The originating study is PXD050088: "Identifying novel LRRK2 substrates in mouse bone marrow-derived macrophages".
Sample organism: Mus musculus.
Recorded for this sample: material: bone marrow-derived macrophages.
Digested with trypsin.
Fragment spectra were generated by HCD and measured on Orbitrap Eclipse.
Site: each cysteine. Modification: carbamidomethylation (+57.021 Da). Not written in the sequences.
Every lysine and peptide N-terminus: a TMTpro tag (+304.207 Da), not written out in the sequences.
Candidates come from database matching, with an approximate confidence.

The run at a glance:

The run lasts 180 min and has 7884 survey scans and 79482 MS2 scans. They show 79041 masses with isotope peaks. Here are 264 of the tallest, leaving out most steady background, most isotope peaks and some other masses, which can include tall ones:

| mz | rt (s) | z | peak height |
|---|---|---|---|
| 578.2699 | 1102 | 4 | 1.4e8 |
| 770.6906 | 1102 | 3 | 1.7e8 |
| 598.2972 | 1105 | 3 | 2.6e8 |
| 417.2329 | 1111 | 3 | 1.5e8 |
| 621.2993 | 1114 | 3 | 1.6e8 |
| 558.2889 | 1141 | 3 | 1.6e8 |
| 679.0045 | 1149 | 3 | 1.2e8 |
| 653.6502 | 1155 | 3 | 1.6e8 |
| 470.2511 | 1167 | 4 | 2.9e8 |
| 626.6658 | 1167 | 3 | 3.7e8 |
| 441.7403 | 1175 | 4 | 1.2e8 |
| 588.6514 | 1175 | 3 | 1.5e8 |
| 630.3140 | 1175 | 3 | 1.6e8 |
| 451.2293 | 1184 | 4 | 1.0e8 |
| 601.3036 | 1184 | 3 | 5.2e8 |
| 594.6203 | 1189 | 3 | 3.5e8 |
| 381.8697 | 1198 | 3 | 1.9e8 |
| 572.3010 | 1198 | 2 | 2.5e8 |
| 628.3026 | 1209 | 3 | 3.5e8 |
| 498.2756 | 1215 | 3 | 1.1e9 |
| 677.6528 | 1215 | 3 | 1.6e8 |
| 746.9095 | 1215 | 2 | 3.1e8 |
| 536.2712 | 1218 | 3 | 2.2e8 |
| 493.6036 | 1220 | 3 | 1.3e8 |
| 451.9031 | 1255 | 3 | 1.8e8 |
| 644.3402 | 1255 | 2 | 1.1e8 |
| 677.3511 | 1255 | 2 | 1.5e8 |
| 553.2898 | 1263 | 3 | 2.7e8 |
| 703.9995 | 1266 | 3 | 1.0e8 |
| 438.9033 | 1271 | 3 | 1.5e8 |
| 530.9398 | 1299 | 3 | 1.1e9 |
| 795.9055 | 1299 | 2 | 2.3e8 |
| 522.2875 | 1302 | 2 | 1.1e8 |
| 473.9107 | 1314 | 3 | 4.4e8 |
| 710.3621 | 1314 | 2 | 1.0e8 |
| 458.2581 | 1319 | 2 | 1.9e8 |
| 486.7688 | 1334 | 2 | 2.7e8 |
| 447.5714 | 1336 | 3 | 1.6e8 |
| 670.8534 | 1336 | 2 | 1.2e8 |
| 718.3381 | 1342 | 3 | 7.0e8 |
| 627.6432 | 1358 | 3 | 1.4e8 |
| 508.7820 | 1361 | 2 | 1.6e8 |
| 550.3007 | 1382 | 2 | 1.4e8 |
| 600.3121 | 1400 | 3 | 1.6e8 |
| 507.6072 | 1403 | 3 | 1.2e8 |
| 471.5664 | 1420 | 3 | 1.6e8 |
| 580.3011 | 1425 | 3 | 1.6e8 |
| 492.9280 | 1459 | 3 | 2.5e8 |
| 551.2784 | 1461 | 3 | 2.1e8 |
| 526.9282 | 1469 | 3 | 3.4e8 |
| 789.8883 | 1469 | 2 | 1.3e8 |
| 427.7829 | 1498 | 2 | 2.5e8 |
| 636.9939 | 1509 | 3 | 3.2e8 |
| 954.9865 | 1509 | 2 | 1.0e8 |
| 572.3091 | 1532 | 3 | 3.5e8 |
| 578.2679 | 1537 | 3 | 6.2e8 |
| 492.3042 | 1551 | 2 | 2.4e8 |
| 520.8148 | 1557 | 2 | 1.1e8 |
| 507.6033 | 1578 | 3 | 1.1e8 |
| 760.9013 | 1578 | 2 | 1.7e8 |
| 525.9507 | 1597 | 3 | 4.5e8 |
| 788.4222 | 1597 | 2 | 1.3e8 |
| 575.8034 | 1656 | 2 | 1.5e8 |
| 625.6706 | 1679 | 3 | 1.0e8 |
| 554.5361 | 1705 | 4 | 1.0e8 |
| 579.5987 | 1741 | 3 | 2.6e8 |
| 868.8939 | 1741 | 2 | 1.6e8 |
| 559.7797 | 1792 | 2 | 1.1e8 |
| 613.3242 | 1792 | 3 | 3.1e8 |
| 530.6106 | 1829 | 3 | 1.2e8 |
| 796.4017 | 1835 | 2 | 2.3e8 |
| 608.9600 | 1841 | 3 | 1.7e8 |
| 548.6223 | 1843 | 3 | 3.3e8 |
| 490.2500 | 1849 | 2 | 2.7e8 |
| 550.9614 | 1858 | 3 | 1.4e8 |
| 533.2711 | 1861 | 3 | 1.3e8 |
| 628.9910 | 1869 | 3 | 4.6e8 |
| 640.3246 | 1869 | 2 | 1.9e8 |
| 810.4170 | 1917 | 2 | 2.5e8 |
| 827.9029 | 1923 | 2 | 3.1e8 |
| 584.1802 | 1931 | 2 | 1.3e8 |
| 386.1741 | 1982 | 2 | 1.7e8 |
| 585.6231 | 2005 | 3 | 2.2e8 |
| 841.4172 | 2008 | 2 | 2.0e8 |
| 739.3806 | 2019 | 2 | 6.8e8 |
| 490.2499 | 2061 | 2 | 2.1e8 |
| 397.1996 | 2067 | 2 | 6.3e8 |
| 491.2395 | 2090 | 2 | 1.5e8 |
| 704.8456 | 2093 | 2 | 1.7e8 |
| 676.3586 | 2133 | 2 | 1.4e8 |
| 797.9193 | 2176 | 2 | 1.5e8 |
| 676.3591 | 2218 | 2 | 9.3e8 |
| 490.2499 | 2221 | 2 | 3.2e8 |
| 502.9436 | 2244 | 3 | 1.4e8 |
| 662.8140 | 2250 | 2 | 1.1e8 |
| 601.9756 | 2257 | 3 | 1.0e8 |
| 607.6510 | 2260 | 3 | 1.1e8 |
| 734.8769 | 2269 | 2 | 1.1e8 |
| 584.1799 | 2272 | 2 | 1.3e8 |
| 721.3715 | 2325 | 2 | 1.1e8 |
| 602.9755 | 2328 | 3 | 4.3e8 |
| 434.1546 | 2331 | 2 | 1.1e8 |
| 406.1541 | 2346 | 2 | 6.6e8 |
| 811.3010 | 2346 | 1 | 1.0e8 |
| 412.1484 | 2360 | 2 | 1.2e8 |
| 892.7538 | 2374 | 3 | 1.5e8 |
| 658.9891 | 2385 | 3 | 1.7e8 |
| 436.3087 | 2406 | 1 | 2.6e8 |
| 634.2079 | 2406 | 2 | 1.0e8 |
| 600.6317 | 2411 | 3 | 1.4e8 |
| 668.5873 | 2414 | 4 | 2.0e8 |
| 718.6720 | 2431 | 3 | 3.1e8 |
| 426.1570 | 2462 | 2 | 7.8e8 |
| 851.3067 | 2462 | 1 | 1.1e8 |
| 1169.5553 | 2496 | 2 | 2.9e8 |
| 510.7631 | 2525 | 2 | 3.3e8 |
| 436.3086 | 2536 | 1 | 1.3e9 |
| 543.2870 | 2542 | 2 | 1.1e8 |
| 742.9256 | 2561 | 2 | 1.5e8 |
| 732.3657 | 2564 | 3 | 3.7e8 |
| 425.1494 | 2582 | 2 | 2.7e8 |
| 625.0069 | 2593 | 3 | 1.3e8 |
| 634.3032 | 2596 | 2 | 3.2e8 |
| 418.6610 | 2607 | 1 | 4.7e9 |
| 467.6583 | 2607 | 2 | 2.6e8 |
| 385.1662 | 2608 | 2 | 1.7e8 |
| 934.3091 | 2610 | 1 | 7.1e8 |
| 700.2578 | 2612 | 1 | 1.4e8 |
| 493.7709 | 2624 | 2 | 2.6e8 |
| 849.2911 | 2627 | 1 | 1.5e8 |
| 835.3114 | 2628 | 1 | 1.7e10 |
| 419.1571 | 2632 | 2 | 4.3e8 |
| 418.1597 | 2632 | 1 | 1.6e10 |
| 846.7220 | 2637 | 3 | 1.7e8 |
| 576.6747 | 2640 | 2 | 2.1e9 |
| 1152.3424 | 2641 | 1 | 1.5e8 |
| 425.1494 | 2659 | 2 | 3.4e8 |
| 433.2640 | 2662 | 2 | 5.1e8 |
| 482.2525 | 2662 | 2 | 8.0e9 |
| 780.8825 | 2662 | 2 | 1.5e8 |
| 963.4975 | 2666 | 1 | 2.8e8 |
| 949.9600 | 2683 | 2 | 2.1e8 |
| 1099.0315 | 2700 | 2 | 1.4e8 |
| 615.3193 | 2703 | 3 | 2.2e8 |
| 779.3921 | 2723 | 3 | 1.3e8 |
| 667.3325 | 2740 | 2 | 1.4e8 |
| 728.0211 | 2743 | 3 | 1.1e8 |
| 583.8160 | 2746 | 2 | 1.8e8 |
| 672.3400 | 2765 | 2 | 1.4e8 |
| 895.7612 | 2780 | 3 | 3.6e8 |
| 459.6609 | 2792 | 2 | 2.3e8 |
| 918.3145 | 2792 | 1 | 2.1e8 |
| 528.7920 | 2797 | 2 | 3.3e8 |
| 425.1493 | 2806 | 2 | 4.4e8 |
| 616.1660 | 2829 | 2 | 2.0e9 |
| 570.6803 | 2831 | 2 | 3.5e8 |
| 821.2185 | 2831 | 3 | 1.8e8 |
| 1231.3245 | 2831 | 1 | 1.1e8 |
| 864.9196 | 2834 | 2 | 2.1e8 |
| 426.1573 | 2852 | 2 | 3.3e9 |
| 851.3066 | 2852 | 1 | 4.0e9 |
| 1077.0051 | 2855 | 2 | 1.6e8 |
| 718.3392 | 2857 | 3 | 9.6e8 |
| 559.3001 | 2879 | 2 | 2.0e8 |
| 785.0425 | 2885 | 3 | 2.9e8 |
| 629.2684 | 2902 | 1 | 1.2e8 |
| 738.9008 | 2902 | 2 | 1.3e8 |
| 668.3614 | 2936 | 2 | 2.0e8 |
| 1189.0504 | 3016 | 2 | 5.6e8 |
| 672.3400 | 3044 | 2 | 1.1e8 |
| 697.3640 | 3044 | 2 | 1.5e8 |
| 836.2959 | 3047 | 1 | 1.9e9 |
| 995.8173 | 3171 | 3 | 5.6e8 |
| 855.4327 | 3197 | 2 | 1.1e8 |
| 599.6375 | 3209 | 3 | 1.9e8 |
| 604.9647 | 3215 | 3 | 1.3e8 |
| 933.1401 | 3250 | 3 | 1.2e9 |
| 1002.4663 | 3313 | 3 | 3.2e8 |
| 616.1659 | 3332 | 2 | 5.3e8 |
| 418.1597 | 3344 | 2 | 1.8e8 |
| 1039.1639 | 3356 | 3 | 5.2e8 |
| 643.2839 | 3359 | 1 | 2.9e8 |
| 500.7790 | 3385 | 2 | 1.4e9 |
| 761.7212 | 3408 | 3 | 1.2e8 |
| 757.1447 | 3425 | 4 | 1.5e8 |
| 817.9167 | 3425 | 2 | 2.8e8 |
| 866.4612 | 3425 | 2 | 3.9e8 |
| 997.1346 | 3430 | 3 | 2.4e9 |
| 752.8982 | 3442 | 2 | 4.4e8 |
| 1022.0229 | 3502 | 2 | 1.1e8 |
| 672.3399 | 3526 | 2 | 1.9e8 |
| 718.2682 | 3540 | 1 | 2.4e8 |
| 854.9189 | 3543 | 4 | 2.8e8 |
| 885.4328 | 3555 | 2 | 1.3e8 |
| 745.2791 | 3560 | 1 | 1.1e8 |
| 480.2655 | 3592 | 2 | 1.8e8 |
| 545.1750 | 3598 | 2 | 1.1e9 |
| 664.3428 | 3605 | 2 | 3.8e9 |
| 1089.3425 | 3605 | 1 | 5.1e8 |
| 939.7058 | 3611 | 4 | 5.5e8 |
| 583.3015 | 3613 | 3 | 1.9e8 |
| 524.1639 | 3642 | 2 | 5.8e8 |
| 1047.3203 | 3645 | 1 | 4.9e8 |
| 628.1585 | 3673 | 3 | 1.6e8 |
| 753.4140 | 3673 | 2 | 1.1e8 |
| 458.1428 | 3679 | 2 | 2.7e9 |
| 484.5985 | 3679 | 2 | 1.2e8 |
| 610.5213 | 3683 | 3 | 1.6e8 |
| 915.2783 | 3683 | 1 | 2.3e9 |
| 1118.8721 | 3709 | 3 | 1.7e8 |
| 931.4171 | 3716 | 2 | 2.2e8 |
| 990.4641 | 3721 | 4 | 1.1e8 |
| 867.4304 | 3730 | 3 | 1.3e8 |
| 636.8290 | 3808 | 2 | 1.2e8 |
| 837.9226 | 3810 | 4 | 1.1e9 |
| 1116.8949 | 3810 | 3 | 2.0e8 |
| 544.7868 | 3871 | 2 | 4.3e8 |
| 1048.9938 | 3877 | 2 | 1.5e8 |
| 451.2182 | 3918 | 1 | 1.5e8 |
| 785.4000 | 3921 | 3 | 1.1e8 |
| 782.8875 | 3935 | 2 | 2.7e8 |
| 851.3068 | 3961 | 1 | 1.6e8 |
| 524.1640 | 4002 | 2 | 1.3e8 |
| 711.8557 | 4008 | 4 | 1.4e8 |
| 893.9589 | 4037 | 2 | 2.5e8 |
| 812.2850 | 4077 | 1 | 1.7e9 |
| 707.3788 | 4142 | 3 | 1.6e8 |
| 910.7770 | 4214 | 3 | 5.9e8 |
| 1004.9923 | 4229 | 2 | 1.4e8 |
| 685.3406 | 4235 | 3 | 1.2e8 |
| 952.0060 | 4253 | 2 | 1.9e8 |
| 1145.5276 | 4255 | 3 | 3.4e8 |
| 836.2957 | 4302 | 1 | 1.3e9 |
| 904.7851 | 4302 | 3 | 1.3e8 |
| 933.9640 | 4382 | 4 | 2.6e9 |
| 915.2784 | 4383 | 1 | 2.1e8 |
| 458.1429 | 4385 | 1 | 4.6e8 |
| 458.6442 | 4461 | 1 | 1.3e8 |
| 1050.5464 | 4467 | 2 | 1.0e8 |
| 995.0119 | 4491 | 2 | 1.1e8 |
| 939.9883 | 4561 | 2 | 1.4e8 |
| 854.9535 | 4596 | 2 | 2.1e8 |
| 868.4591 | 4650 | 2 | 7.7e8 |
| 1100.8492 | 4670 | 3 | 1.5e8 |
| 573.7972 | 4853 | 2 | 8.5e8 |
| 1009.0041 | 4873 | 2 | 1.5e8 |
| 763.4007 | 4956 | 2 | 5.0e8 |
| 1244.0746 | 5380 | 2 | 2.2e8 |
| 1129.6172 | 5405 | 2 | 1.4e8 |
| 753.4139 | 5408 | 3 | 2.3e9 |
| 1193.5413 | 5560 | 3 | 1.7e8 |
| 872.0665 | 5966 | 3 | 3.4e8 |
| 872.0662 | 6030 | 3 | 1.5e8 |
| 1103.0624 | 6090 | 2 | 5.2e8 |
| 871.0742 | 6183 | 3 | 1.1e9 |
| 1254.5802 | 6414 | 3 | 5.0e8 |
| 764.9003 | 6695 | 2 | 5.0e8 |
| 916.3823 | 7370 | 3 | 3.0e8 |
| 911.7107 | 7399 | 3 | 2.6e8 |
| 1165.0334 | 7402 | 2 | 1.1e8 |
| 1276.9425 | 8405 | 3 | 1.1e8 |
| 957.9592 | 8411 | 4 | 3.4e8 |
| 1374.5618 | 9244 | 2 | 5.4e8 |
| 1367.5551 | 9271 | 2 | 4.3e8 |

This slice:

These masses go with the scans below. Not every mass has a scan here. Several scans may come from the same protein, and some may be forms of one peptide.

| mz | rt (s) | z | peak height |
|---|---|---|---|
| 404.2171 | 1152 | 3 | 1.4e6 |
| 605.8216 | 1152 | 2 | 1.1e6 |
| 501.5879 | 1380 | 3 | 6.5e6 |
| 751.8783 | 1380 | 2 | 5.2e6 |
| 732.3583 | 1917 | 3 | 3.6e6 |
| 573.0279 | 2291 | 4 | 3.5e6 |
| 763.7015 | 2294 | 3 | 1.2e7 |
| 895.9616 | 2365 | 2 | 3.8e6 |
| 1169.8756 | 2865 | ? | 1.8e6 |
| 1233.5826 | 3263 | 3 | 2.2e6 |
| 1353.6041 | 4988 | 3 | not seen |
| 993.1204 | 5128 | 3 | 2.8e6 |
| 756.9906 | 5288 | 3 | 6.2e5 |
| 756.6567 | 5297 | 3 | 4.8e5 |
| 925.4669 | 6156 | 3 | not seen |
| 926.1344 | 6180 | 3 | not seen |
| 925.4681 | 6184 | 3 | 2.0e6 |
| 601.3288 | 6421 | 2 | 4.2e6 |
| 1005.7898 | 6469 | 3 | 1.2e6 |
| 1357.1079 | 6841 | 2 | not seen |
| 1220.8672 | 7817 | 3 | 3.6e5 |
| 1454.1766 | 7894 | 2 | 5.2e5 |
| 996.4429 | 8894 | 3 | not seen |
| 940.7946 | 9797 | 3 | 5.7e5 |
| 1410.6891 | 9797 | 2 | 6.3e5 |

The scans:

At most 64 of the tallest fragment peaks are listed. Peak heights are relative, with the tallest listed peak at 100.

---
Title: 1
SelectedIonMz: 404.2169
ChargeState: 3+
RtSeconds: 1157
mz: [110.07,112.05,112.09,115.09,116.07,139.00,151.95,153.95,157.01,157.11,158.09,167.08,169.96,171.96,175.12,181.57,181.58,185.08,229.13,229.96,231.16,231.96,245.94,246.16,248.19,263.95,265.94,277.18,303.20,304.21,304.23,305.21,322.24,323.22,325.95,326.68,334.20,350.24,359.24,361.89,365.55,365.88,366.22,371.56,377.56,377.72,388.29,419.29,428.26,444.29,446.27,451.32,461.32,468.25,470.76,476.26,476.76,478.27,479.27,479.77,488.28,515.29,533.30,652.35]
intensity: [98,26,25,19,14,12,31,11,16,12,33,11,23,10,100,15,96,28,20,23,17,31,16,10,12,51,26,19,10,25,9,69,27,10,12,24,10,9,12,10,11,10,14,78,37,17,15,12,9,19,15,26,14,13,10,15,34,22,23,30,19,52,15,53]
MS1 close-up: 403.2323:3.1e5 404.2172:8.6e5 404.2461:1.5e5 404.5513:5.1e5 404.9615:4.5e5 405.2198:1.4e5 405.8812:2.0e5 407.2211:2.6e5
Assigned peaks: 175.12 is y1+ +R; 246.16 is y2+ +A; 359.24 is y3+ +L; 446.27 is y4+ +S; 461.32 is b1+ +R; 231.16 is b1++; 157.11 is y1-H2O+; 158.09 is y1-NH3+; 229.13 is y2-NH3+; 428.26 is y4-H2O+; 515.29 is y5-H3PO4+; 652.35 is y6-H3PO4+; 326.68 is y6-H3PO4++; 334.20 is b3-H3PO4++; 377.72 is b4-H3PO4++; 371.56 is precursor-H3PO4+++; 110.07 is immonium H; 112.09 is immonium R-NH3; 305.21 is intact tag
Likeliest peptide: RHS[+79.9663]SLAR - highly likely

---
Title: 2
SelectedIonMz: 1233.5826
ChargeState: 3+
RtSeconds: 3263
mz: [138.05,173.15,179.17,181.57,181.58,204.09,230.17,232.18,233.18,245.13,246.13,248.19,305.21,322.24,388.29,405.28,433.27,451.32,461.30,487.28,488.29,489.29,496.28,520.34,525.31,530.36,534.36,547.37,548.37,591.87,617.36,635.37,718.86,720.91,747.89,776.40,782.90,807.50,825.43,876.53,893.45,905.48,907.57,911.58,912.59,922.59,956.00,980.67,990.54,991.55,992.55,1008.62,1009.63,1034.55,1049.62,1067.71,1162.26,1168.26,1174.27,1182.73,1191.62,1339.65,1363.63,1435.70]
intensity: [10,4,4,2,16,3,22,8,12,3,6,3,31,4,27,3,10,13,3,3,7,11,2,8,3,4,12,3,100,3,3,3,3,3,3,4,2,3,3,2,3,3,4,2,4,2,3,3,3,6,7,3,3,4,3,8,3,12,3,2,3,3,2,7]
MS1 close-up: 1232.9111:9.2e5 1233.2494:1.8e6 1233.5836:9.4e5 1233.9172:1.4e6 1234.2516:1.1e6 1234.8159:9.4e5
Assigned peaks: none made
Likeliest peptide: unknown

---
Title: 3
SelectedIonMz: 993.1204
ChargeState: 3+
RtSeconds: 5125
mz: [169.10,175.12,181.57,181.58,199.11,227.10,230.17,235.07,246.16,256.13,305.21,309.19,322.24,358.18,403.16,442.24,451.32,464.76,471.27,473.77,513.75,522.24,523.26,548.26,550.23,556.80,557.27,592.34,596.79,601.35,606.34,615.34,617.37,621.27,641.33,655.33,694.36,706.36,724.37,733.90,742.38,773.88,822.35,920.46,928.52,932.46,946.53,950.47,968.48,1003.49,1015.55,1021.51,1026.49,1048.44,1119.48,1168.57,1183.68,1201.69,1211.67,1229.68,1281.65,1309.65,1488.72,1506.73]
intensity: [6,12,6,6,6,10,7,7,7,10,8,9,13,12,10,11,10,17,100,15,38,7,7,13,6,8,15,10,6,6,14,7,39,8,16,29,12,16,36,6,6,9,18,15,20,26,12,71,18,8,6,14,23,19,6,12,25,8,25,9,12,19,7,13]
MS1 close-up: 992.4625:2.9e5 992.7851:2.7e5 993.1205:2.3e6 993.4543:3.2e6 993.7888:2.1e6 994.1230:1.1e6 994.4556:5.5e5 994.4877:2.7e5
Assigned peaks: 175.12 is y1+ +R; 246.16 is y2+ +A; 471.27 is y5+ +PGA; 822.35 is y8+ +PSS[+79.9663]; 1048.44 is y10+ +PE; 1119.48 is y11+ +A; 358.18 is b3++ +SRS[+79.9663]; 1026.49 is b6+ +PVD; 513.75 is b6++; 557.27 is b7++ +S; 1309.65 is b9+ +PV; 655.33 is b9++; 724.37 is y8-H3PO4+; 403.16 is y8-NH3++; 950.47 is y10-H3PO4+; 1021.51 is y11-H3PO4+; 1168.57 is y12-H3PO4+; 617.37 is b3-H3PO4+; 309.19 is b3-H3PO4++; 928.52 is b6-H3PO4+; 464.76 is b6-H3PO4++; 1015.55 is b7-H3PO4+; 548.26 is b7-H2O++; 556.80 is b8-H3PO4++; 596.79 is b8-H2O++; 1211.67 is b9-H3PO4+; 606.34 is b9-H3PO4++; 733.90 is b12-H3PO4++; 773.88 is b12-H2O++; 1281.65 is a9+; 169.10 is internal-PA; 199.11 is internal-PE-CO; 227.10 is internal-PE; 235.07 is internal-SM[+15.9949]; 256.13 is internal-PAS; 550.23 is internal-PASM[+15.9949]F; 621.27 is internal-PASM[+15.9949]FA; 305.21 is intact tag
Likeliest peptide: SRS[+79.9663]PVDSPVPASM[+15.9949]FAPEPSS[+79.9663]PGAAR - more likely than not; S[+79.9663]RSPVDSPVPASM[+15.9949]FAPEPSS[+79.9663]PGAAR - less likely; SRS[+79.9663]PVDSPVPASM[+15.9949]FAPEPS[+79.9663]SPGAAR - less likely
Localization is not certain.

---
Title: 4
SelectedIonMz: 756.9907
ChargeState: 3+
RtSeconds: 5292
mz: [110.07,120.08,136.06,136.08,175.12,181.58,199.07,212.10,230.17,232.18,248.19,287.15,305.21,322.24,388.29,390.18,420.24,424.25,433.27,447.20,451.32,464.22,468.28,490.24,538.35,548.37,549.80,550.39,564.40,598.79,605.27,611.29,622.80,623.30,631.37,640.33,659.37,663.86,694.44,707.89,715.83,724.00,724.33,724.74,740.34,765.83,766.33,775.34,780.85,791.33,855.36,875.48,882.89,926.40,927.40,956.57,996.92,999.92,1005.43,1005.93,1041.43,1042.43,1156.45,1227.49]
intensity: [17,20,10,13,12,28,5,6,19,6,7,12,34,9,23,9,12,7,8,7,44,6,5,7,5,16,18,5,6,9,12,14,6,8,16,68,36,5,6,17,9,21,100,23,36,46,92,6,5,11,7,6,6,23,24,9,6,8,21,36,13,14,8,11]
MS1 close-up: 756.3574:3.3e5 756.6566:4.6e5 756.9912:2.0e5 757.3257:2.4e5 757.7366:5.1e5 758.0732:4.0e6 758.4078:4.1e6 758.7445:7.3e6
Assigned peaks: 175.12 is y1+ +R; 468.28 is b1+ +Y; 640.33 is b3+ +GD; 622.80 is b8++; 715.83 is b10++ +AD; 464.22 is y4-H3PO4+; 611.29 is y5-H3PO4+; 740.34 is y6-H3PO4+; 855.36 is y7-H3PO4+; 926.40 is y8-H3PO4+; 1041.43 is y9-H3PO4+; 1156.45 is y10-H3PO4+; 1227.49 is y11-H3PO4+; 765.83 is y13-H3PO4++; 724.00 is precursor-H3PO4+++; 490.24 is internal-DFRA; 120.08 is immonium F; 136.08 is immonium Y; 305.21 is intact tag; 623.30 is b8++ 13C; 724.33 is precursor-H3PO4+++ 13C; 766.33 is y13-H3PO4++ 13C; 927.40 is y8-H3PO4+ 13C; 1042.43 is y9-H3PO4+ 13C
Likeliest peptide: YGDFRADDADEFGYS[+79.9663]R with an M+1 precursor - about even

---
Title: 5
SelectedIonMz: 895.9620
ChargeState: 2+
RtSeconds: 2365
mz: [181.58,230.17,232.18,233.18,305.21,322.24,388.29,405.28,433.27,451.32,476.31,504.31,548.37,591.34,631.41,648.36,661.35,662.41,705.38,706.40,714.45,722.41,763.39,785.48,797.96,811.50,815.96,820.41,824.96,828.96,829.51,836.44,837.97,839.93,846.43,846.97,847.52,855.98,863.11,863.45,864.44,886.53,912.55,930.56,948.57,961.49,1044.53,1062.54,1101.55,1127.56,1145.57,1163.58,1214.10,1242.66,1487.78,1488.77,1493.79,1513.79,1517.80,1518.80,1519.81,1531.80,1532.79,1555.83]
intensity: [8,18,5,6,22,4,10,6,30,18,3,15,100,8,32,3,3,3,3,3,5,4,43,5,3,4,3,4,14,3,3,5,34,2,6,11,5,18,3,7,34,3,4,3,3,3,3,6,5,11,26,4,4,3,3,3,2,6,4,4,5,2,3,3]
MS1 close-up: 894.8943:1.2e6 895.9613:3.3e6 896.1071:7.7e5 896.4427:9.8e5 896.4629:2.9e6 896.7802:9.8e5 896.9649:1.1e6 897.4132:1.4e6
Assigned peaks: 451.32 is y1+ +K; 548.37 is y2+ +P; 433.27 is b1+ +Q; 504.31 is b2+ +A; 591.34 is b3+ +S; 648.36 is b4+ +G; 763.39 is b5+ +D; 864.44 is b6+ +T; 961.49 is b7+ +P; 1062.54 is b8+ +T; 631.41 is y3-H3PO4+; 829.51 is y5-H3PO4+; 930.56 is y6-H3PO4+; 846.43 is b6-H2O+; 1044.53 is b8-H2O+; 1145.57 is b9-H3PO4+; 405.28 is a1+; 476.31 is a2+; 836.44 is a6+; 846.97 is precursor-H3PO4++; 305.21 is intact tag
Likeliest peptide: QASGDTPTT[+79.9663]PK - almost certain

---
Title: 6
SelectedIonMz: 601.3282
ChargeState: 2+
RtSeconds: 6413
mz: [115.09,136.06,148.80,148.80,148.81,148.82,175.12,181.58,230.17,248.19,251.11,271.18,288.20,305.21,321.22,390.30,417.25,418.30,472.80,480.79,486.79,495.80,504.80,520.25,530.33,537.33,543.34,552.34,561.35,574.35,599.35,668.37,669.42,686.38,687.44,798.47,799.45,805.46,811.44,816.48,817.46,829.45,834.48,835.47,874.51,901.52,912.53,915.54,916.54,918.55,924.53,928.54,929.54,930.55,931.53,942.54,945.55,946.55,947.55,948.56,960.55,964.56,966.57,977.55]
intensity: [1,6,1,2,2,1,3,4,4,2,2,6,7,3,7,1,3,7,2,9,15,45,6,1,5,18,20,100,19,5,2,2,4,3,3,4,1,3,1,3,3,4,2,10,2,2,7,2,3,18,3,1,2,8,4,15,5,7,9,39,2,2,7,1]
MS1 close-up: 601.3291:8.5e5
Assigned peaks: 175.12 is y1+ +R; 288.20 is y2+ +L; 417.25 is y3+ +E; 530.33 is y4+ +L; 418.30 is b1+ +L; 271.18 is y2-NH3+; 599.35 is y5-H3PO4+; 686.38 is y6-H3PO4+; 574.35 is b3-H3PO4+; 687.44 is b4-H3PO4+; 816.48 is b5-H3PO4+; 390.30 is a1+; 552.34 is precursor-H3PO4++; 305.21 is intact tag
Likeliest peptide: LSS[+79.9663]LELR - about even; LSS[+79.9663]LLER - less likely
These differ by one swap of neighbours.

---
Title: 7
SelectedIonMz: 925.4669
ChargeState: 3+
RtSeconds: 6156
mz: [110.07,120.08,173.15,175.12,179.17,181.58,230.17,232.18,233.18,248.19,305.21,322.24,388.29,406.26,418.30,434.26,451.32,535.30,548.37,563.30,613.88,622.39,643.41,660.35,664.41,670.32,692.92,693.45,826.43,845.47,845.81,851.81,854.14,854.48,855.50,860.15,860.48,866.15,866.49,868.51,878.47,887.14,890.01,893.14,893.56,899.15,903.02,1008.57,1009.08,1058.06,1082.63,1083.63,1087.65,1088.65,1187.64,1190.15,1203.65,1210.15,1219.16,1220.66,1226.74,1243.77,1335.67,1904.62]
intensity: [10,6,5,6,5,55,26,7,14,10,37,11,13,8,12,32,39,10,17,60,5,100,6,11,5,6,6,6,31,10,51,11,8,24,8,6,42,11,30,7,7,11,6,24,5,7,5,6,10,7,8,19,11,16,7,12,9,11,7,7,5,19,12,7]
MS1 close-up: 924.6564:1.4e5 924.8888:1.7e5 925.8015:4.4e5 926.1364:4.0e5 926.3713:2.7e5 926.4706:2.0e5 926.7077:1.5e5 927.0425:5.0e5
Assigned peaks: 451.32 is y1+ +K; 693.45 is y3+ +LE; 893.56 is y5+ +SL; 1243.77 is y8+ +PPR; 622.39 is y8++; 434.26 is b1+ +E; 563.30 is b2+ +E; 660.35 is b3+ +P; 1226.74 is y8-NH3+; 613.88 is y8-NH3++; 826.43 is b5-H3PO4+; 406.26 is a1+; 535.30 is a2+; 305.21 is intact tag
Likeliest peptide: EEPPS[+79.9663]PVETT[+79.9663]PPRSLLEK - about even; EEPPS[+79.9663]PVET[+79.9663]TPPRSLLEK - less likely
Localization is not certain.

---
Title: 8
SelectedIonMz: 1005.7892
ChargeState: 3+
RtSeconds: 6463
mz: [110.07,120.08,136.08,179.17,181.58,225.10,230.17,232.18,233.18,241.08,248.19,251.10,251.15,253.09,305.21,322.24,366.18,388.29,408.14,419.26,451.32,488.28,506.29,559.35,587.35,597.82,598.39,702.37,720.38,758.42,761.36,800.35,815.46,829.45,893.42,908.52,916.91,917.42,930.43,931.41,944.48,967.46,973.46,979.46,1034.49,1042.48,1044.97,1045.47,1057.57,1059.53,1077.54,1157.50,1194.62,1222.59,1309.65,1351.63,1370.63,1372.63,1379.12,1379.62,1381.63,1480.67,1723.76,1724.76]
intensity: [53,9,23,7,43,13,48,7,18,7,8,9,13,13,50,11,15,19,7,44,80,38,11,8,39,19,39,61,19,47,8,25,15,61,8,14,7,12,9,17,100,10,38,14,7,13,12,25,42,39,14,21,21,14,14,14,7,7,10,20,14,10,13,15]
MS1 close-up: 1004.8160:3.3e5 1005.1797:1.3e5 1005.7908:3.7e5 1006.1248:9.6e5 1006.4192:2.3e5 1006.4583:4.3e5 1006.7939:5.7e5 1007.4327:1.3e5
Assigned peaks: 451.32 is y1+ +K; 598.39 is y2+ +F; 758.42 is y3+ +C; 829.45 is y4+ +A; 944.48 is y5+ +D; 1057.57 is y6+ +L; 1194.62 is y7+ +H; 597.82 is y7++; 1309.65 is y8+ +D; 419.26 is b1+ +N; 800.35 is b4+ +S[+79.9663]VD; 1042.48 is b6+ +LE; 1157.50 is b7+ +D; 488.28 is b2-H3PO4+; 587.35 is b3-H3PO4+; 702.37 is b4-H3PO4+; 815.46 is b5-H3PO4+; 1059.53 is b7-H3PO4+; 1222.59 is b8-H3PO4+; 1351.63 is b9-H3PO4+; 1480.67 is b10-H3PO4+; 1723.76 is b12-H3PO4+; 1044.97 is b15-H3PO4++; 225.10 is internal-DH-CO; 251.15 is internal-HL; 253.09 is internal-DH; 366.18 is internal-DHL; 408.14 is internal-EDY; 110.07 is immonium H; 120.08 is immonium F; 136.08 is immonium Y; 305.21 is intact tag; 1045.47 is b15-H3PO4++ 13C; 1724.76 is b12-H3PO4+ 13C
Likeliest peptide: NS[+79.9663]VDLEDYEEQDHLDACFK - almost certain

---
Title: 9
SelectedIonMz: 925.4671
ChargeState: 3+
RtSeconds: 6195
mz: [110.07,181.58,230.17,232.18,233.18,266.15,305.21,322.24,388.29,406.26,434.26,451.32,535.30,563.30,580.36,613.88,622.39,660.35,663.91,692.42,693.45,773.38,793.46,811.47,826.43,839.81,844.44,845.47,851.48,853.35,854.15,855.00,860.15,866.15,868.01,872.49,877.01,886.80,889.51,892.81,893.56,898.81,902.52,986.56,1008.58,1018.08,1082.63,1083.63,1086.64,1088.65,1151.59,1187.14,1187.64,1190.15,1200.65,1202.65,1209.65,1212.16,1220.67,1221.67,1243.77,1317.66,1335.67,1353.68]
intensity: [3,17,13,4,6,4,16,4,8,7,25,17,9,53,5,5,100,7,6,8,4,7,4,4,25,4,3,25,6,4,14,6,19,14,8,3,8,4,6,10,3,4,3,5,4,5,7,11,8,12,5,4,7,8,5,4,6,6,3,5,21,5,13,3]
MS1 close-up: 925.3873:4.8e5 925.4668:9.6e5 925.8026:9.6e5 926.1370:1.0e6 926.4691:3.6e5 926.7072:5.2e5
Assigned peaks: 451.32 is y1+ +K; 580.36 is y2+ +E; 693.45 is y3+ +L; 893.56 is y5+ +SL; 1243.77 is y8+ +PPR; 622.39 is y8++; 434.26 is b1+ +E; 563.30 is b2+ +E; 660.35 is b3+ +P; 613.88 is y8-NH3++; 663.91 is y9-H3PO4++; 877.01 is y13-H3PO4++; 826.43 is b5-H3PO4+; 1151.59 is b8-H3PO4+; 406.26 is a1+; 535.30 is a2+; 892.81 is precursor-H3PO4+++; 305.21 is intact tag
Likeliest peptide: EEPPS[+79.9663]PVETT[+79.9663]PPRSLLEK - highly likely

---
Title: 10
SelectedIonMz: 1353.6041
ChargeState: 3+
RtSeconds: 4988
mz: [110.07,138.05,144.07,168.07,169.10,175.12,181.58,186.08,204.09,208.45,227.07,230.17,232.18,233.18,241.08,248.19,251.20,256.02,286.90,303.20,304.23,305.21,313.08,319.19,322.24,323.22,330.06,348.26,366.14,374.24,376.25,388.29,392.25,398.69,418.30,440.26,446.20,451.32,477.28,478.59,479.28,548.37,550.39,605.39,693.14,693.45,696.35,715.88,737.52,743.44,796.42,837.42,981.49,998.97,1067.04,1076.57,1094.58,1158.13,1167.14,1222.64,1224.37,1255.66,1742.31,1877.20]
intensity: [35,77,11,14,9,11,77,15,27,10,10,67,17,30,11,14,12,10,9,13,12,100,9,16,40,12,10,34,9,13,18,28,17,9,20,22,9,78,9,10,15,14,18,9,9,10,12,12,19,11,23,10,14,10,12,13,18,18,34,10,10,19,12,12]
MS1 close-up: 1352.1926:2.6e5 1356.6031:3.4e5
Assigned peaks: none made
Likeliest peptide: none found

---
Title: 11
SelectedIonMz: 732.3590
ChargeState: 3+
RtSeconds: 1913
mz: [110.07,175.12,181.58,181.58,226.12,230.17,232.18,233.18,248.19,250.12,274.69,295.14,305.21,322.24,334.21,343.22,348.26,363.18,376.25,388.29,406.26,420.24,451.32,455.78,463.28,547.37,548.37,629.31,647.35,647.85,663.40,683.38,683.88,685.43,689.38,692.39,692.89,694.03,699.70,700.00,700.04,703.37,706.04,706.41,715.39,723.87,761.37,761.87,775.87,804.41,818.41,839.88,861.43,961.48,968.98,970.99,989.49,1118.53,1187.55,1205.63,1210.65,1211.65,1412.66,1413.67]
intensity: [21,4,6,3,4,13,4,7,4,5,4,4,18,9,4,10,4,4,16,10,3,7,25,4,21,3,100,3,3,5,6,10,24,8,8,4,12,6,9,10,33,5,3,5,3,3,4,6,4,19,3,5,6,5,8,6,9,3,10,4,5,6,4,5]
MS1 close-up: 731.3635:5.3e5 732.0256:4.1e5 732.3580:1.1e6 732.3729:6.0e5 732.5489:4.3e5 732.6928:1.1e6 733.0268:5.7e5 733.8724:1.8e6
Assigned peaks: 451.32 is y1+ +K; 548.37 is y2+ +P; 274.69 is y2++; 685.43 is y3+ +H; 343.22 is y3++; 455.78 is y5++ +PQ; 376.25 is b1+ +A; 463.28 is b2+ +S; 689.38 is b4+ +PE; 804.41 is b5+ +D; 861.43 is b6+ +G; 989.49 is b7+ +Q; 1118.53 is b8+ +E; 647.35 is y9-H3PO4++; 1187.55 is b9-H3PO4+; 1412.66 is b11-H3PO4+; 348.26 is a1+; 961.48 is a7+; 699.70 is precursor-H3PO4+++; 226.12 is internal-PQ; 363.18 is internal-PQH; 110.07 is immonium H; 305.21 is intact tag; 1413.67 is b11-H3PO4+ 13C
Likeliest peptide: ASPEDGQES[+79.9663]PQHPK - almost certain

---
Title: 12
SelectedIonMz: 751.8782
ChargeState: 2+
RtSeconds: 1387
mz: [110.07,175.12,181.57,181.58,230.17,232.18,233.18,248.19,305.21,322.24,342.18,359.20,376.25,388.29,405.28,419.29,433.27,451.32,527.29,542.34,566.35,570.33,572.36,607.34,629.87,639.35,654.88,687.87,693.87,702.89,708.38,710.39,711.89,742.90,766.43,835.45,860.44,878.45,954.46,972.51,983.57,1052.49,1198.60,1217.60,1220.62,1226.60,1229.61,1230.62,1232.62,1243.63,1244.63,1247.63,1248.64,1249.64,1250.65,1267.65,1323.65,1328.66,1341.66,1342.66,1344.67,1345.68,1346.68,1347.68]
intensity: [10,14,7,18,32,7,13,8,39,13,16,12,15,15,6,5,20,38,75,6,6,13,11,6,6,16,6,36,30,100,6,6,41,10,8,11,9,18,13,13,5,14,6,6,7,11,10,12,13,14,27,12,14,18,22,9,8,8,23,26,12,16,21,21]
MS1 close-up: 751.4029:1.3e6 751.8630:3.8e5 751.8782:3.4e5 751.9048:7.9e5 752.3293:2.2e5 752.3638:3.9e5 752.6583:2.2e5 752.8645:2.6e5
Assigned peaks: 451.32 is y1+ +K; 566.35 is y2+ +D; 766.43 is y4+ +AE; 433.27 is b1+ +Q; 570.33 is b2+ +H; 835.45 is y5-H3PO4+; 972.51 is y6-H3PO4+; 639.35 is b3-H3PO4+; 710.39 is b4-H3PO4+; 954.46 is b6-H3PO4+; 405.28 is a1+; 542.34 is a2+; 702.89 is precursor-H3PO4++; 110.07 is immonium H; 305.21 is intact tag
Likeliest peptide: QHS[+79.9663]AEDK - almost certain

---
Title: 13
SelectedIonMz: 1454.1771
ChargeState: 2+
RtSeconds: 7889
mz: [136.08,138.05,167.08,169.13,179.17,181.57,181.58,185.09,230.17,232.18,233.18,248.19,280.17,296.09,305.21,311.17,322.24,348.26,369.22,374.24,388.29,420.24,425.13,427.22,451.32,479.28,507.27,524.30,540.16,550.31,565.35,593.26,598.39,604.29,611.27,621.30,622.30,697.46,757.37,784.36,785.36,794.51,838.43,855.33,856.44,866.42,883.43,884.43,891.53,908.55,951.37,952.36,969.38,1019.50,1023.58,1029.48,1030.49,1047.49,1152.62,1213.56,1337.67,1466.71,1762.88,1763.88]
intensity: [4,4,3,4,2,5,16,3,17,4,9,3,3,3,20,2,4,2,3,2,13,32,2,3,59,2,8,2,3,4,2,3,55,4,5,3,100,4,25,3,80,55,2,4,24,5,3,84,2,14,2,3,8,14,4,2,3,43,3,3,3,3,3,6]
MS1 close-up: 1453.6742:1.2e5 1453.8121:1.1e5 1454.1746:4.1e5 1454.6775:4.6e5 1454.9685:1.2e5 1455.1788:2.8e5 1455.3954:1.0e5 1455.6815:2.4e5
Assigned peaks: 451.32 is y1+ +K; 598.39 is y2+ +F; 697.46 is y3+ +V; 794.51 is y4+ +P; 908.55 is y5+ +N; 1023.58 is y6+ +D; 1152.62 is y7+ +E; 420.24 is b1+ +D; 507.27 is b2+ +S; 622.30 is b3+ +D; 785.36 is b4+ +Y; 884.43 is b5+ +V; 1047.49 is b6+ +Y; 891.53 is y5-NH3+; 1762.88 is y13-H3PO4+; 604.29 is b3-H2O+; 866.42 is b5-H2O+; 1029.48 is b6-H2O+; 1213.56 is b8-H3PO4+; 479.28 is a2+; 757.37 is a4+; 856.44 is a5+; 1019.50 is a6+; 311.17 is internal-NPV; 136.08 is immonium Y; 305.21 is intact tag; 1763.88 is y13-H3PO4+ 13C
Likeliest peptide: DSDYVYPS[+79.9663]LESDEDNPVFK - about even; DSDYVYPSLES[+79.9663]DEDNPVFK - about even
Localization is not certain.

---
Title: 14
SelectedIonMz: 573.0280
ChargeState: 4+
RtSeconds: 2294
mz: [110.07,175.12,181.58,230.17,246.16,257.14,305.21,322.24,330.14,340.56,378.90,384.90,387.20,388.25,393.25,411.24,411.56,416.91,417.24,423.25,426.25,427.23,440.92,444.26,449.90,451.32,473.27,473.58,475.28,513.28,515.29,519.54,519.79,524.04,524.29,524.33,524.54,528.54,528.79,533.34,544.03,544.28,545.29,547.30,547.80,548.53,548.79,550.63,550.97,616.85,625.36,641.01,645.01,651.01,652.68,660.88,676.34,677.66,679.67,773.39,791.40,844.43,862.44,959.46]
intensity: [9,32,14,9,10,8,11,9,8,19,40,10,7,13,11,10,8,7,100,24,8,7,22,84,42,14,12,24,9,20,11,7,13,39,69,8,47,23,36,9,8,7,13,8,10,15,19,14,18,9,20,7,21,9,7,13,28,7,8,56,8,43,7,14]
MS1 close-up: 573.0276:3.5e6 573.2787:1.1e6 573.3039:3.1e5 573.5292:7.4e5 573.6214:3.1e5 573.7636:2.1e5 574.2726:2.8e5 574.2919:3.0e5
Assigned peaks: 175.12 is y1+ +R; 246.16 is y2+ +A; 444.26 is y4+ +PT; 411.56 is b5+++; 449.90 is b6+++ +D; 473.58 is b7+++ +A; 426.25 is y4-H2O+; 427.23 is y4-NH3+; 513.28 is y5-H3PO4+; 257.14 is y5-H3PO4++; 676.34 is y6-H3PO4+; 773.39 is y7-H3PO4+; 387.20 is y7-H3PO4++; 844.43 is y8-H3PO4+; 959.46 is y9-H3PO4+; 625.36 is b6-H3PO4++; 660.88 is b7-H3PO4++; 548.53 is precursor-H3PO4++++; 305.21 is intact tag; 548.79 is precursor-H3PO4++++ 13C
Likeliest peptide: RKGS[+79.9663]DDAPYS[+79.9663]PTAR - almost certain

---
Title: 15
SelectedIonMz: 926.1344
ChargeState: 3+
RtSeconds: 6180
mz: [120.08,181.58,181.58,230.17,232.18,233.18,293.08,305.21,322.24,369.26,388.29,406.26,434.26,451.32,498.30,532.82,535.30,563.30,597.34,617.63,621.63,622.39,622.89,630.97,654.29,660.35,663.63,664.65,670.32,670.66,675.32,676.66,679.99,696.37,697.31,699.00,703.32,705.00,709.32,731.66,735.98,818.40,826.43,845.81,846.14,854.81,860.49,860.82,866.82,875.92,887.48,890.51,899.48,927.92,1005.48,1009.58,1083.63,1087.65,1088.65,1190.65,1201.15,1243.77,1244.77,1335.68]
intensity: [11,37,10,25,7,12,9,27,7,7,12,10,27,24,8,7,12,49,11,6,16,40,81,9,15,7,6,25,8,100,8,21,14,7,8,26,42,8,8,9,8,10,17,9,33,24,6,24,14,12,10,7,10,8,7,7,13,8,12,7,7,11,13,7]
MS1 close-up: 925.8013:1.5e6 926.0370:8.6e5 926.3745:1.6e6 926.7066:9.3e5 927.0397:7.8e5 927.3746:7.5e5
Assigned peaks: 451.32 is y1+ +K; 1243.77 is y8+; 622.39 is y8++; 434.26 is b1+ +E; 563.30 is b2+ +E; 660.35 is b3+ +P; 826.43 is b5-H3PO4+; 406.26 is a1+; 535.30 is a2+; 305.21 is intact tag; 622.89 is y8++ 13C; 1244.77 is y8+ 13C
Likeliest peptide: EEPPS[+79.9663]PVETT[+79.9663]PPRSLLEK with an M+2 precursor - about even; EEPPS[+79.9663]PVET[+79.9663]TPPRSLLEK with an M+2 precursor - less likely
Localization is not certain.

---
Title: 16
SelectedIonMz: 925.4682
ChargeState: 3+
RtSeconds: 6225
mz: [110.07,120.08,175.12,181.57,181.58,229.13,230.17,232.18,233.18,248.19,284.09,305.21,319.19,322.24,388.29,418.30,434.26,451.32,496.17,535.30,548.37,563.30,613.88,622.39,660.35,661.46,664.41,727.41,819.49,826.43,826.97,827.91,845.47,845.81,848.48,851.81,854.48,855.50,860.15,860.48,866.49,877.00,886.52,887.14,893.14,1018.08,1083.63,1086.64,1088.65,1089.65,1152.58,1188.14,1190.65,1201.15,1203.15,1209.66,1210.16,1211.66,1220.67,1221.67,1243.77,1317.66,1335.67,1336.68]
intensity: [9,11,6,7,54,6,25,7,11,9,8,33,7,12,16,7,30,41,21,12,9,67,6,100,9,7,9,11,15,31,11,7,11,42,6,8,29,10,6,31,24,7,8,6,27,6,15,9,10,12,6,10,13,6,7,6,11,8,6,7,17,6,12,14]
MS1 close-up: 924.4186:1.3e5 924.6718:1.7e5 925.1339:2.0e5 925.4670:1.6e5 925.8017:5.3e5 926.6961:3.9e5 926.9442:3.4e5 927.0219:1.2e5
Same precursor as scan 9 and at about the same time. Shared peaks include scan 9's b1+, b2+, b3+, y1+, y8+ and y8++.
Assigned peaks: 451.32 is y1+ +K; 1243.77 is y8+; 622.39 is y8++; 434.26 is b1+ +E; 563.30 is b2+ +E; 660.35 is b3+ +P; 613.88 is y8-NH3++; 826.43 is b5-H3PO4+; 535.30 is a2+; 305.21 is intact tag
Likeliest peptide: EEPPS[+79.9663]PVETT[+79.9663]PPRSLLEK - more likely than not; EEPPS[+79.9663]PVET[+79.9663]TPPRSLLEK - less likely
Localization is not certain.

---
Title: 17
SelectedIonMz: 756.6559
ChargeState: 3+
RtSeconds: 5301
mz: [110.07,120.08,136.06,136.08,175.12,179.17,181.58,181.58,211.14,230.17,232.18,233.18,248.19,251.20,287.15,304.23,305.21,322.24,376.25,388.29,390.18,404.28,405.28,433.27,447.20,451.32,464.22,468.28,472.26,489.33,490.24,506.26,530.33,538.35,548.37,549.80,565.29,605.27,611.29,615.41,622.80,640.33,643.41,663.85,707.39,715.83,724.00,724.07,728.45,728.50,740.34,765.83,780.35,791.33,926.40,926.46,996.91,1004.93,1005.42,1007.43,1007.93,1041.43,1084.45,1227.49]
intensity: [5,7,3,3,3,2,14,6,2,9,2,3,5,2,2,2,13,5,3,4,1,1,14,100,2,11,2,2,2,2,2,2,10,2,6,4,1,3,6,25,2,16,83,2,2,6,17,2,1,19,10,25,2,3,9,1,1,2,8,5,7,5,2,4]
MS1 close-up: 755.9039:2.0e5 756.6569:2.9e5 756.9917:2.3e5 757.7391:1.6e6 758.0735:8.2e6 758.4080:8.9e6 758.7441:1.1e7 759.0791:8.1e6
Assigned peaks: 175.12 is y1+ +R; 468.28 is b1+ +Y; 640.33 is b3+ +GD; 565.29 is b7++; 622.80 is b8++ +D; 715.83 is b10++ +AD; 780.35 is b11++ +E; 464.22 is y4-H3PO4+; 611.29 is y5-H3PO4+; 740.34 is y6-H3PO4+; 926.40 is y8-H3PO4+; 1041.43 is y9-H3PO4+; 1227.49 is y11-H3PO4+; 765.83 is y13-H3PO4++; 926.46 is b5-NH3+; 724.00 is precursor-H3PO4+++; 490.24 is internal-DFRA; 120.08 is immonium F; 136.08 is immonium Y; 305.21 is intact tag
Likeliest peptide: YGDFRADDADEFGYS[+79.9663]R - almost certain

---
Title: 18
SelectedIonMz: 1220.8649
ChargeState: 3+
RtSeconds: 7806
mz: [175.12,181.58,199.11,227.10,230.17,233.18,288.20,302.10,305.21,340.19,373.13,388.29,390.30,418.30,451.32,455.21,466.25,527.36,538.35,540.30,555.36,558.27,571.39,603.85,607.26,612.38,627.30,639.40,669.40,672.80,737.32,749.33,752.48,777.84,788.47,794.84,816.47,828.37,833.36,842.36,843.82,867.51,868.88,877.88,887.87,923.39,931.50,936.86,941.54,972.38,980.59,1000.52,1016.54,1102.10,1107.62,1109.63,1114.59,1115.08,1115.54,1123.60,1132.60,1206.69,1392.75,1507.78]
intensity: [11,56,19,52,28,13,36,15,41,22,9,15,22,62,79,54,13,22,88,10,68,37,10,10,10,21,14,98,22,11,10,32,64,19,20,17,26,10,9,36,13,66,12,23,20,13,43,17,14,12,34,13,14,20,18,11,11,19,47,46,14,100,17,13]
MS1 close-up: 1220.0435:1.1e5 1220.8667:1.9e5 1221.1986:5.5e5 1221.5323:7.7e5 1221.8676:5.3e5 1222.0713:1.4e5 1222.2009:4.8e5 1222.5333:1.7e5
Assigned peaks: 451.32 is y1+ +K; 538.35 is y2+ +S; 639.40 is y3+ +T; 752.48 is y4+ +L; 867.51 is y5+ +D; 980.59 is y6+ +L; 1109.63 is y7+ +E; 1206.69 is y8+ +P; 603.85 is y8++; 1392.75 is y10+ +GE; 418.30 is b1+ +L; 555.36 is b2+ +H; 612.38 is b3+ +G; 669.40 is b4+ +G; 816.47 is b5+ +F; 931.50 is b6+ +D; 466.25 is b6++; 607.26 is b8++ +S[+79.9663]D; 1000.52 is b7-H3PO4+; 1115.54 is b8-H3PO4+; 558.27 is b8-H3PO4++; 843.82 is b12-H3PO4++; 936.86 is b14-H3PO4++; 972.38 is b15-H3PO4++; 390.30 is a1+; 527.36 is a2+; 788.47 is a5+; 199.11 is internal-EP-CO; 227.10 is internal-EP; 302.10 is internal-EDG; 340.19 is internal-PEL; 373.13 is internal-DGEA; 455.21 is internal-PELD; 305.21 is intact tag
Likeliest peptide: LHGGFDS[+79.9663]DCS[+79.9663]EDGEALNGEPELDLTSK - almost certain

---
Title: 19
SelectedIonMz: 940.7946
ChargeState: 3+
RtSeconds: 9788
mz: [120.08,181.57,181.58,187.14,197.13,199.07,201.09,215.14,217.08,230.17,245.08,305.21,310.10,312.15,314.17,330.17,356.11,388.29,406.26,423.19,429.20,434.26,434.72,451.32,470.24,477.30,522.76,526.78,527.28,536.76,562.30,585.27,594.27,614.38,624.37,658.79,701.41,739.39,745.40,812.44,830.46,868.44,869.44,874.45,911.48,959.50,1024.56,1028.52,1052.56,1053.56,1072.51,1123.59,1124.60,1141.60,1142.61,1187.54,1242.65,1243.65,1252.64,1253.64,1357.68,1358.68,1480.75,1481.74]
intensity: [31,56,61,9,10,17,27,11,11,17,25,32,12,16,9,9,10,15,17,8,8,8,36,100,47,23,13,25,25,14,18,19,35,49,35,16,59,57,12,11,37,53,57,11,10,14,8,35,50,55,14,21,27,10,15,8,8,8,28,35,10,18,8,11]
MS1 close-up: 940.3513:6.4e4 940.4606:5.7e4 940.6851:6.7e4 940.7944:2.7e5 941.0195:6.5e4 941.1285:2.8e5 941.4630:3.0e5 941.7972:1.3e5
Assigned peaks: 451.32 is y1+ +K; 614.38 is y2+ +Y; 701.41 is y3+ +S; 830.46 is y4+ +E; 959.50 is y5+ +E; 406.26 is b1+ +T; 477.30 is b2+ +A; 624.37 is b3+ +F; 739.39 is b4+ +D; 868.44 is b5+ +E; 1052.56 is b7+ +AI; 1123.59 is b8+ +A; 1252.64 is b9+ +E; 1480.75 is b11+ +LD; 812.44 is y4-H2O+; 1028.52 is y6-H3PO4+; 1141.60 is y7-H3PO4+; 1242.65 is y8-H3PO4+; 1357.68 is y9-H3PO4+; 1024.56 is a7+; 187.14 is internal-TL-CO; 197.13 is internal-TL-H2O; 199.07 is internal-DT-H2O; 201.09 is internal-EA; 215.14 is internal-TL; 217.08 is internal-DT; 245.08 is internal-DE; 312.15 is internal-LDT-H2O; 314.17 is internal-EAI; 330.17 is internal-LDT; 429.20 is internal-DEAI; 120.08 is immonium F; 305.21 is intact tag; 869.44 is b5+ 13C; 1053.56 is b7+ 13C; 1124.60 is b8+ 13C; 1243.65 is y8-H3PO4+ 13C; 1253.64 is b9+ 13C; 1481.74 is b11+ 13C
Likeliest peptide: TAFDEAIAELDTLS[+79.9663]EESYK - almost certain

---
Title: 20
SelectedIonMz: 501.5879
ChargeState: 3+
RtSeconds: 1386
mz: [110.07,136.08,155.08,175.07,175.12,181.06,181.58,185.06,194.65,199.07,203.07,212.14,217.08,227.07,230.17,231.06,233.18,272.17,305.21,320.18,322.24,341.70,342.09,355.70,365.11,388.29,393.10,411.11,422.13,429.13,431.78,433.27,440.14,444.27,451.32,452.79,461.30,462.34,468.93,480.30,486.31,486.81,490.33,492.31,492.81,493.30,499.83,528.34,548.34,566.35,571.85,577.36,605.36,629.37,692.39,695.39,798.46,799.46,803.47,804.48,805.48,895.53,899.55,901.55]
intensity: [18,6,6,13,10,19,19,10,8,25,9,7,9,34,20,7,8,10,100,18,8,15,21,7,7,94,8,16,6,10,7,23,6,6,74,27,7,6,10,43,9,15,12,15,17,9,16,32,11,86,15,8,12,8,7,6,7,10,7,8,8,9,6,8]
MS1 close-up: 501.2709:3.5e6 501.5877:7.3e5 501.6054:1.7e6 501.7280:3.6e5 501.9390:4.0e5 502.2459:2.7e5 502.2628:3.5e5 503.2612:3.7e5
The same neutral mass as scan 12, in a different charge state and at about the same time. Recurring here: scan 12's b1+, y1+ and y2+.
Assigned peaks: 451.32 is y1+ +K; 566.35 is y2+ +D; 695.39 is y3+ +E; 433.27 is b1+ +Q; 548.34 is y2-H2O+; 320.18 is b3-H3PO4++; 355.70 is b4-H3PO4++; 468.93 is precursor-H3PO4+++; 110.07 is immonium H; 305.21 is intact tag
Likeliest peptide: QHS[+79.9663]AEDK - almost certain

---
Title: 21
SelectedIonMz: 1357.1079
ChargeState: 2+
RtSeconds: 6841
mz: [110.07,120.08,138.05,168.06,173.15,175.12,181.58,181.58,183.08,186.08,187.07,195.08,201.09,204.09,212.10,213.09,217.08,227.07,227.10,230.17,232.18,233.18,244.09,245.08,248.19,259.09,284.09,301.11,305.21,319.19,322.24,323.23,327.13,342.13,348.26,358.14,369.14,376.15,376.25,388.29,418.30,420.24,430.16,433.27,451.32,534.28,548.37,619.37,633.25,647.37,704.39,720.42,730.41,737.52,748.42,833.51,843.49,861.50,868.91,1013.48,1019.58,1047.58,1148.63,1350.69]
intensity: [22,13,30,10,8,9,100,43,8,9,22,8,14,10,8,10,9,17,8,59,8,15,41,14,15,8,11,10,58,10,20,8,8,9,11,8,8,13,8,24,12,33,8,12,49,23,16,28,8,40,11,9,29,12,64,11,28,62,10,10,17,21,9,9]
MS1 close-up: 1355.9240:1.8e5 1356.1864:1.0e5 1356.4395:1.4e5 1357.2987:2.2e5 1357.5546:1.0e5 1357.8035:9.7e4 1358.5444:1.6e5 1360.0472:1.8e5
Assigned peaks: 376.15 is y4+; 633.25 is y7+ +AGE; 420.24 is b1+ +D; 534.28 is b2+ +N; 647.37 is b3+ +L; 748.42 is b4+ +T; 861.50 is b5+ +L; 1047.58 is b6+ +W; 1148.63 is b7+ +T; 1350.69 is b9+ +SD; 244.09 is y2-H2O+; 245.08 is y2-NH3+; 301.11 is y3-H2O+; 358.14 is y4-H2O+; 730.41 is b4-H2O+; 843.49 is b5-H2O+; 619.37 is a3+; 720.42 is a4+; 833.51 is a5+; 1019.58 is a6+; 430.16 is internal-QGDE; 305.21 is intact tag
Likeliest peptide: DNLTLWTSDTQGDEAEAGEGGEN - highly likely

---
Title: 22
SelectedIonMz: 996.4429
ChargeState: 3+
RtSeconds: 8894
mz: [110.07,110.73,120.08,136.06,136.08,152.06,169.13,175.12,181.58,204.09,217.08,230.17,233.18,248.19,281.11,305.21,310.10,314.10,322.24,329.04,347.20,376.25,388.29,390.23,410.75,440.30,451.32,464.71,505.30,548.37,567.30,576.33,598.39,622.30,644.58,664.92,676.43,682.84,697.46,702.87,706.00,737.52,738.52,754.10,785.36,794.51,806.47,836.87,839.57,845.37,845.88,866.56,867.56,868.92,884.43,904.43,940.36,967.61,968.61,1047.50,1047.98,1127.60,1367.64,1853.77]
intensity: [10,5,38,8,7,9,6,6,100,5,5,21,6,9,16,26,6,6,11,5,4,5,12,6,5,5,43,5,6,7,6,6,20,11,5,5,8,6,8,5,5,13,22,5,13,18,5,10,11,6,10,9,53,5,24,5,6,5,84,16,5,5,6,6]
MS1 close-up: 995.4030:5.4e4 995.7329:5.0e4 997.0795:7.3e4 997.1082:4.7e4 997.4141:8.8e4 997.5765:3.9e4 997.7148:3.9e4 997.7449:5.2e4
Assigned peaks: 451.32 is y1+ +K; 598.39 is y2+ +F; 697.46 is y3+ +V; 794.51 is y4+ +P; 622.30 is b3+ +DSD; 785.36 is b4+ +Y; 884.43 is b5+ +V; 1047.50 is b6+ +Y; 120.08 is immonium F; 136.08 is immonium Y; 305.21 is intact tag
Likeliest peptide: DSDYVYPS[+79.9663]LES[+79.9663]DEDNPVFK - highly likely

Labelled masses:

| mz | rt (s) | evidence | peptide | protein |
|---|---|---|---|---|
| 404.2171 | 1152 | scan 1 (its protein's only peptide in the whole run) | RHS[+79.9663]SLAR | Pde8a (rests on one peptide) |
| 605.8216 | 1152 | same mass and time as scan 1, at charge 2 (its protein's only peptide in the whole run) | RHS[+79.9663]SLAR | Pde8a (rests on one peptide) |
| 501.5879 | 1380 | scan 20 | QHS[+79.9663]AEDK | Prrc2b |
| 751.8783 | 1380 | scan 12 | QHS[+79.9663]AEDK | Prrc2b |
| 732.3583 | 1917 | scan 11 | ASPEDGQES[+79.9663]PQHPK | Cabin1 |
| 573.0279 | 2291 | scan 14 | RKGS[+79.9663]DDAPYS[+79.9663]PTAR | Phf2 |
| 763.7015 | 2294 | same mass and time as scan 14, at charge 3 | RKGS[+79.9663]DDAPYS[+79.9663]PTAR | Phf2 |
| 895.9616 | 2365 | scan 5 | QASGDTPTT[+79.9663]PK | Cabin1 |
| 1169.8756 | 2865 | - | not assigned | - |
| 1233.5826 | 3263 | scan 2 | not assigned | - |
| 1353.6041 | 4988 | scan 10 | not assigned | - |
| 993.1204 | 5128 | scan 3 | SRS[+79.9663]PVDSPVPASM[+15.9949]FAPEPSS[+79.9663]PGAAR (site uncertain) | Gtpbp1 |
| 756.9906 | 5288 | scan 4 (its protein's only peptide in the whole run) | YGDFRADDADEFGYS[+79.9663]R with an M+1 precursor (only a guess) | Snd1, if the peptide is right (rests on one peptide) |
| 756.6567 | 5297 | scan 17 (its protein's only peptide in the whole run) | YGDFRADDADEFGYS[+79.9663]R | Snd1 (rests on one peptide) |
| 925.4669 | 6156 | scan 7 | EEPPS[+79.9663]PVETT[+79.9663]PPRSLLEK (site uncertain) | Phf2 |
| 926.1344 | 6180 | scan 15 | EEPPS[+79.9663]PVETT[+79.9663]PPRSLLEK with an M+2 precursor (only a guess) | Phf2, if the peptide is right |
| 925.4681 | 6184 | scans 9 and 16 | EEPPS[+79.9663]PVETT[+79.9663]PPRSLLEK | Phf2 |
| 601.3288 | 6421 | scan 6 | LSS[+79.9663]LELR (uncertain) | - |
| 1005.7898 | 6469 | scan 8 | NS[+79.9663]VDLEDYEEQDHLDACFK | Phf2 |
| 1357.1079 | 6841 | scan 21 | DNLTLWTSDTQGDEAEAGEGGEN | Ywhaz |
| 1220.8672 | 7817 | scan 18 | LHGGFDS[+79.9663]DCS[+79.9663]EDGEALNGEPELDLTSK | Gtpbp1 |
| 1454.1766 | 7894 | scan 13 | DSDYVYPS[+79.9663]LESDEDNPVFK (site uncertain) | Phf2 |
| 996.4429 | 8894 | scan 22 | DSDYVYPS[+79.9663]LES[+79.9663]DEDNPVFK | Phf2 |
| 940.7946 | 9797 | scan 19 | TAFDEAIAELDTLS[+79.9663]EESYK | Ywhaz |
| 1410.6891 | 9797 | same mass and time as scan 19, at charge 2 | TAFDEAIAELDTLS[+79.9663]EESYK | Ywhaz |

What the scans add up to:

- Scans 3 and 18: 2 peptides of GTP-binding protein 1 (Gtpbp1, O08582). These scans cover residues 6-30 and 38-64 of its 668 residues.
- Scans 5 and 11: 2 peptides of Calcineurin-binding protein cabin-1 (Cabin1, G3X8Q1). These scans cover residues 1694-1707 and 1920-1930 of its 2187 residues.
- Scans 7, 8, 9, 13, 14, 16 and 22: 4 peptides of Lysine-specific demethylase PHF2 (Phf2, Q9WTU0). These scans cover residues 470-487, 847-884 and 890-903 of its 1096 residues. Scan 15 may belong here too.
- Scans 19 and 21: 2 peptides of 14-3-3 protein zeta/delta (Ywhaz, P63101). These scans cover residues 194-212 and 223-245 of its 245 residues.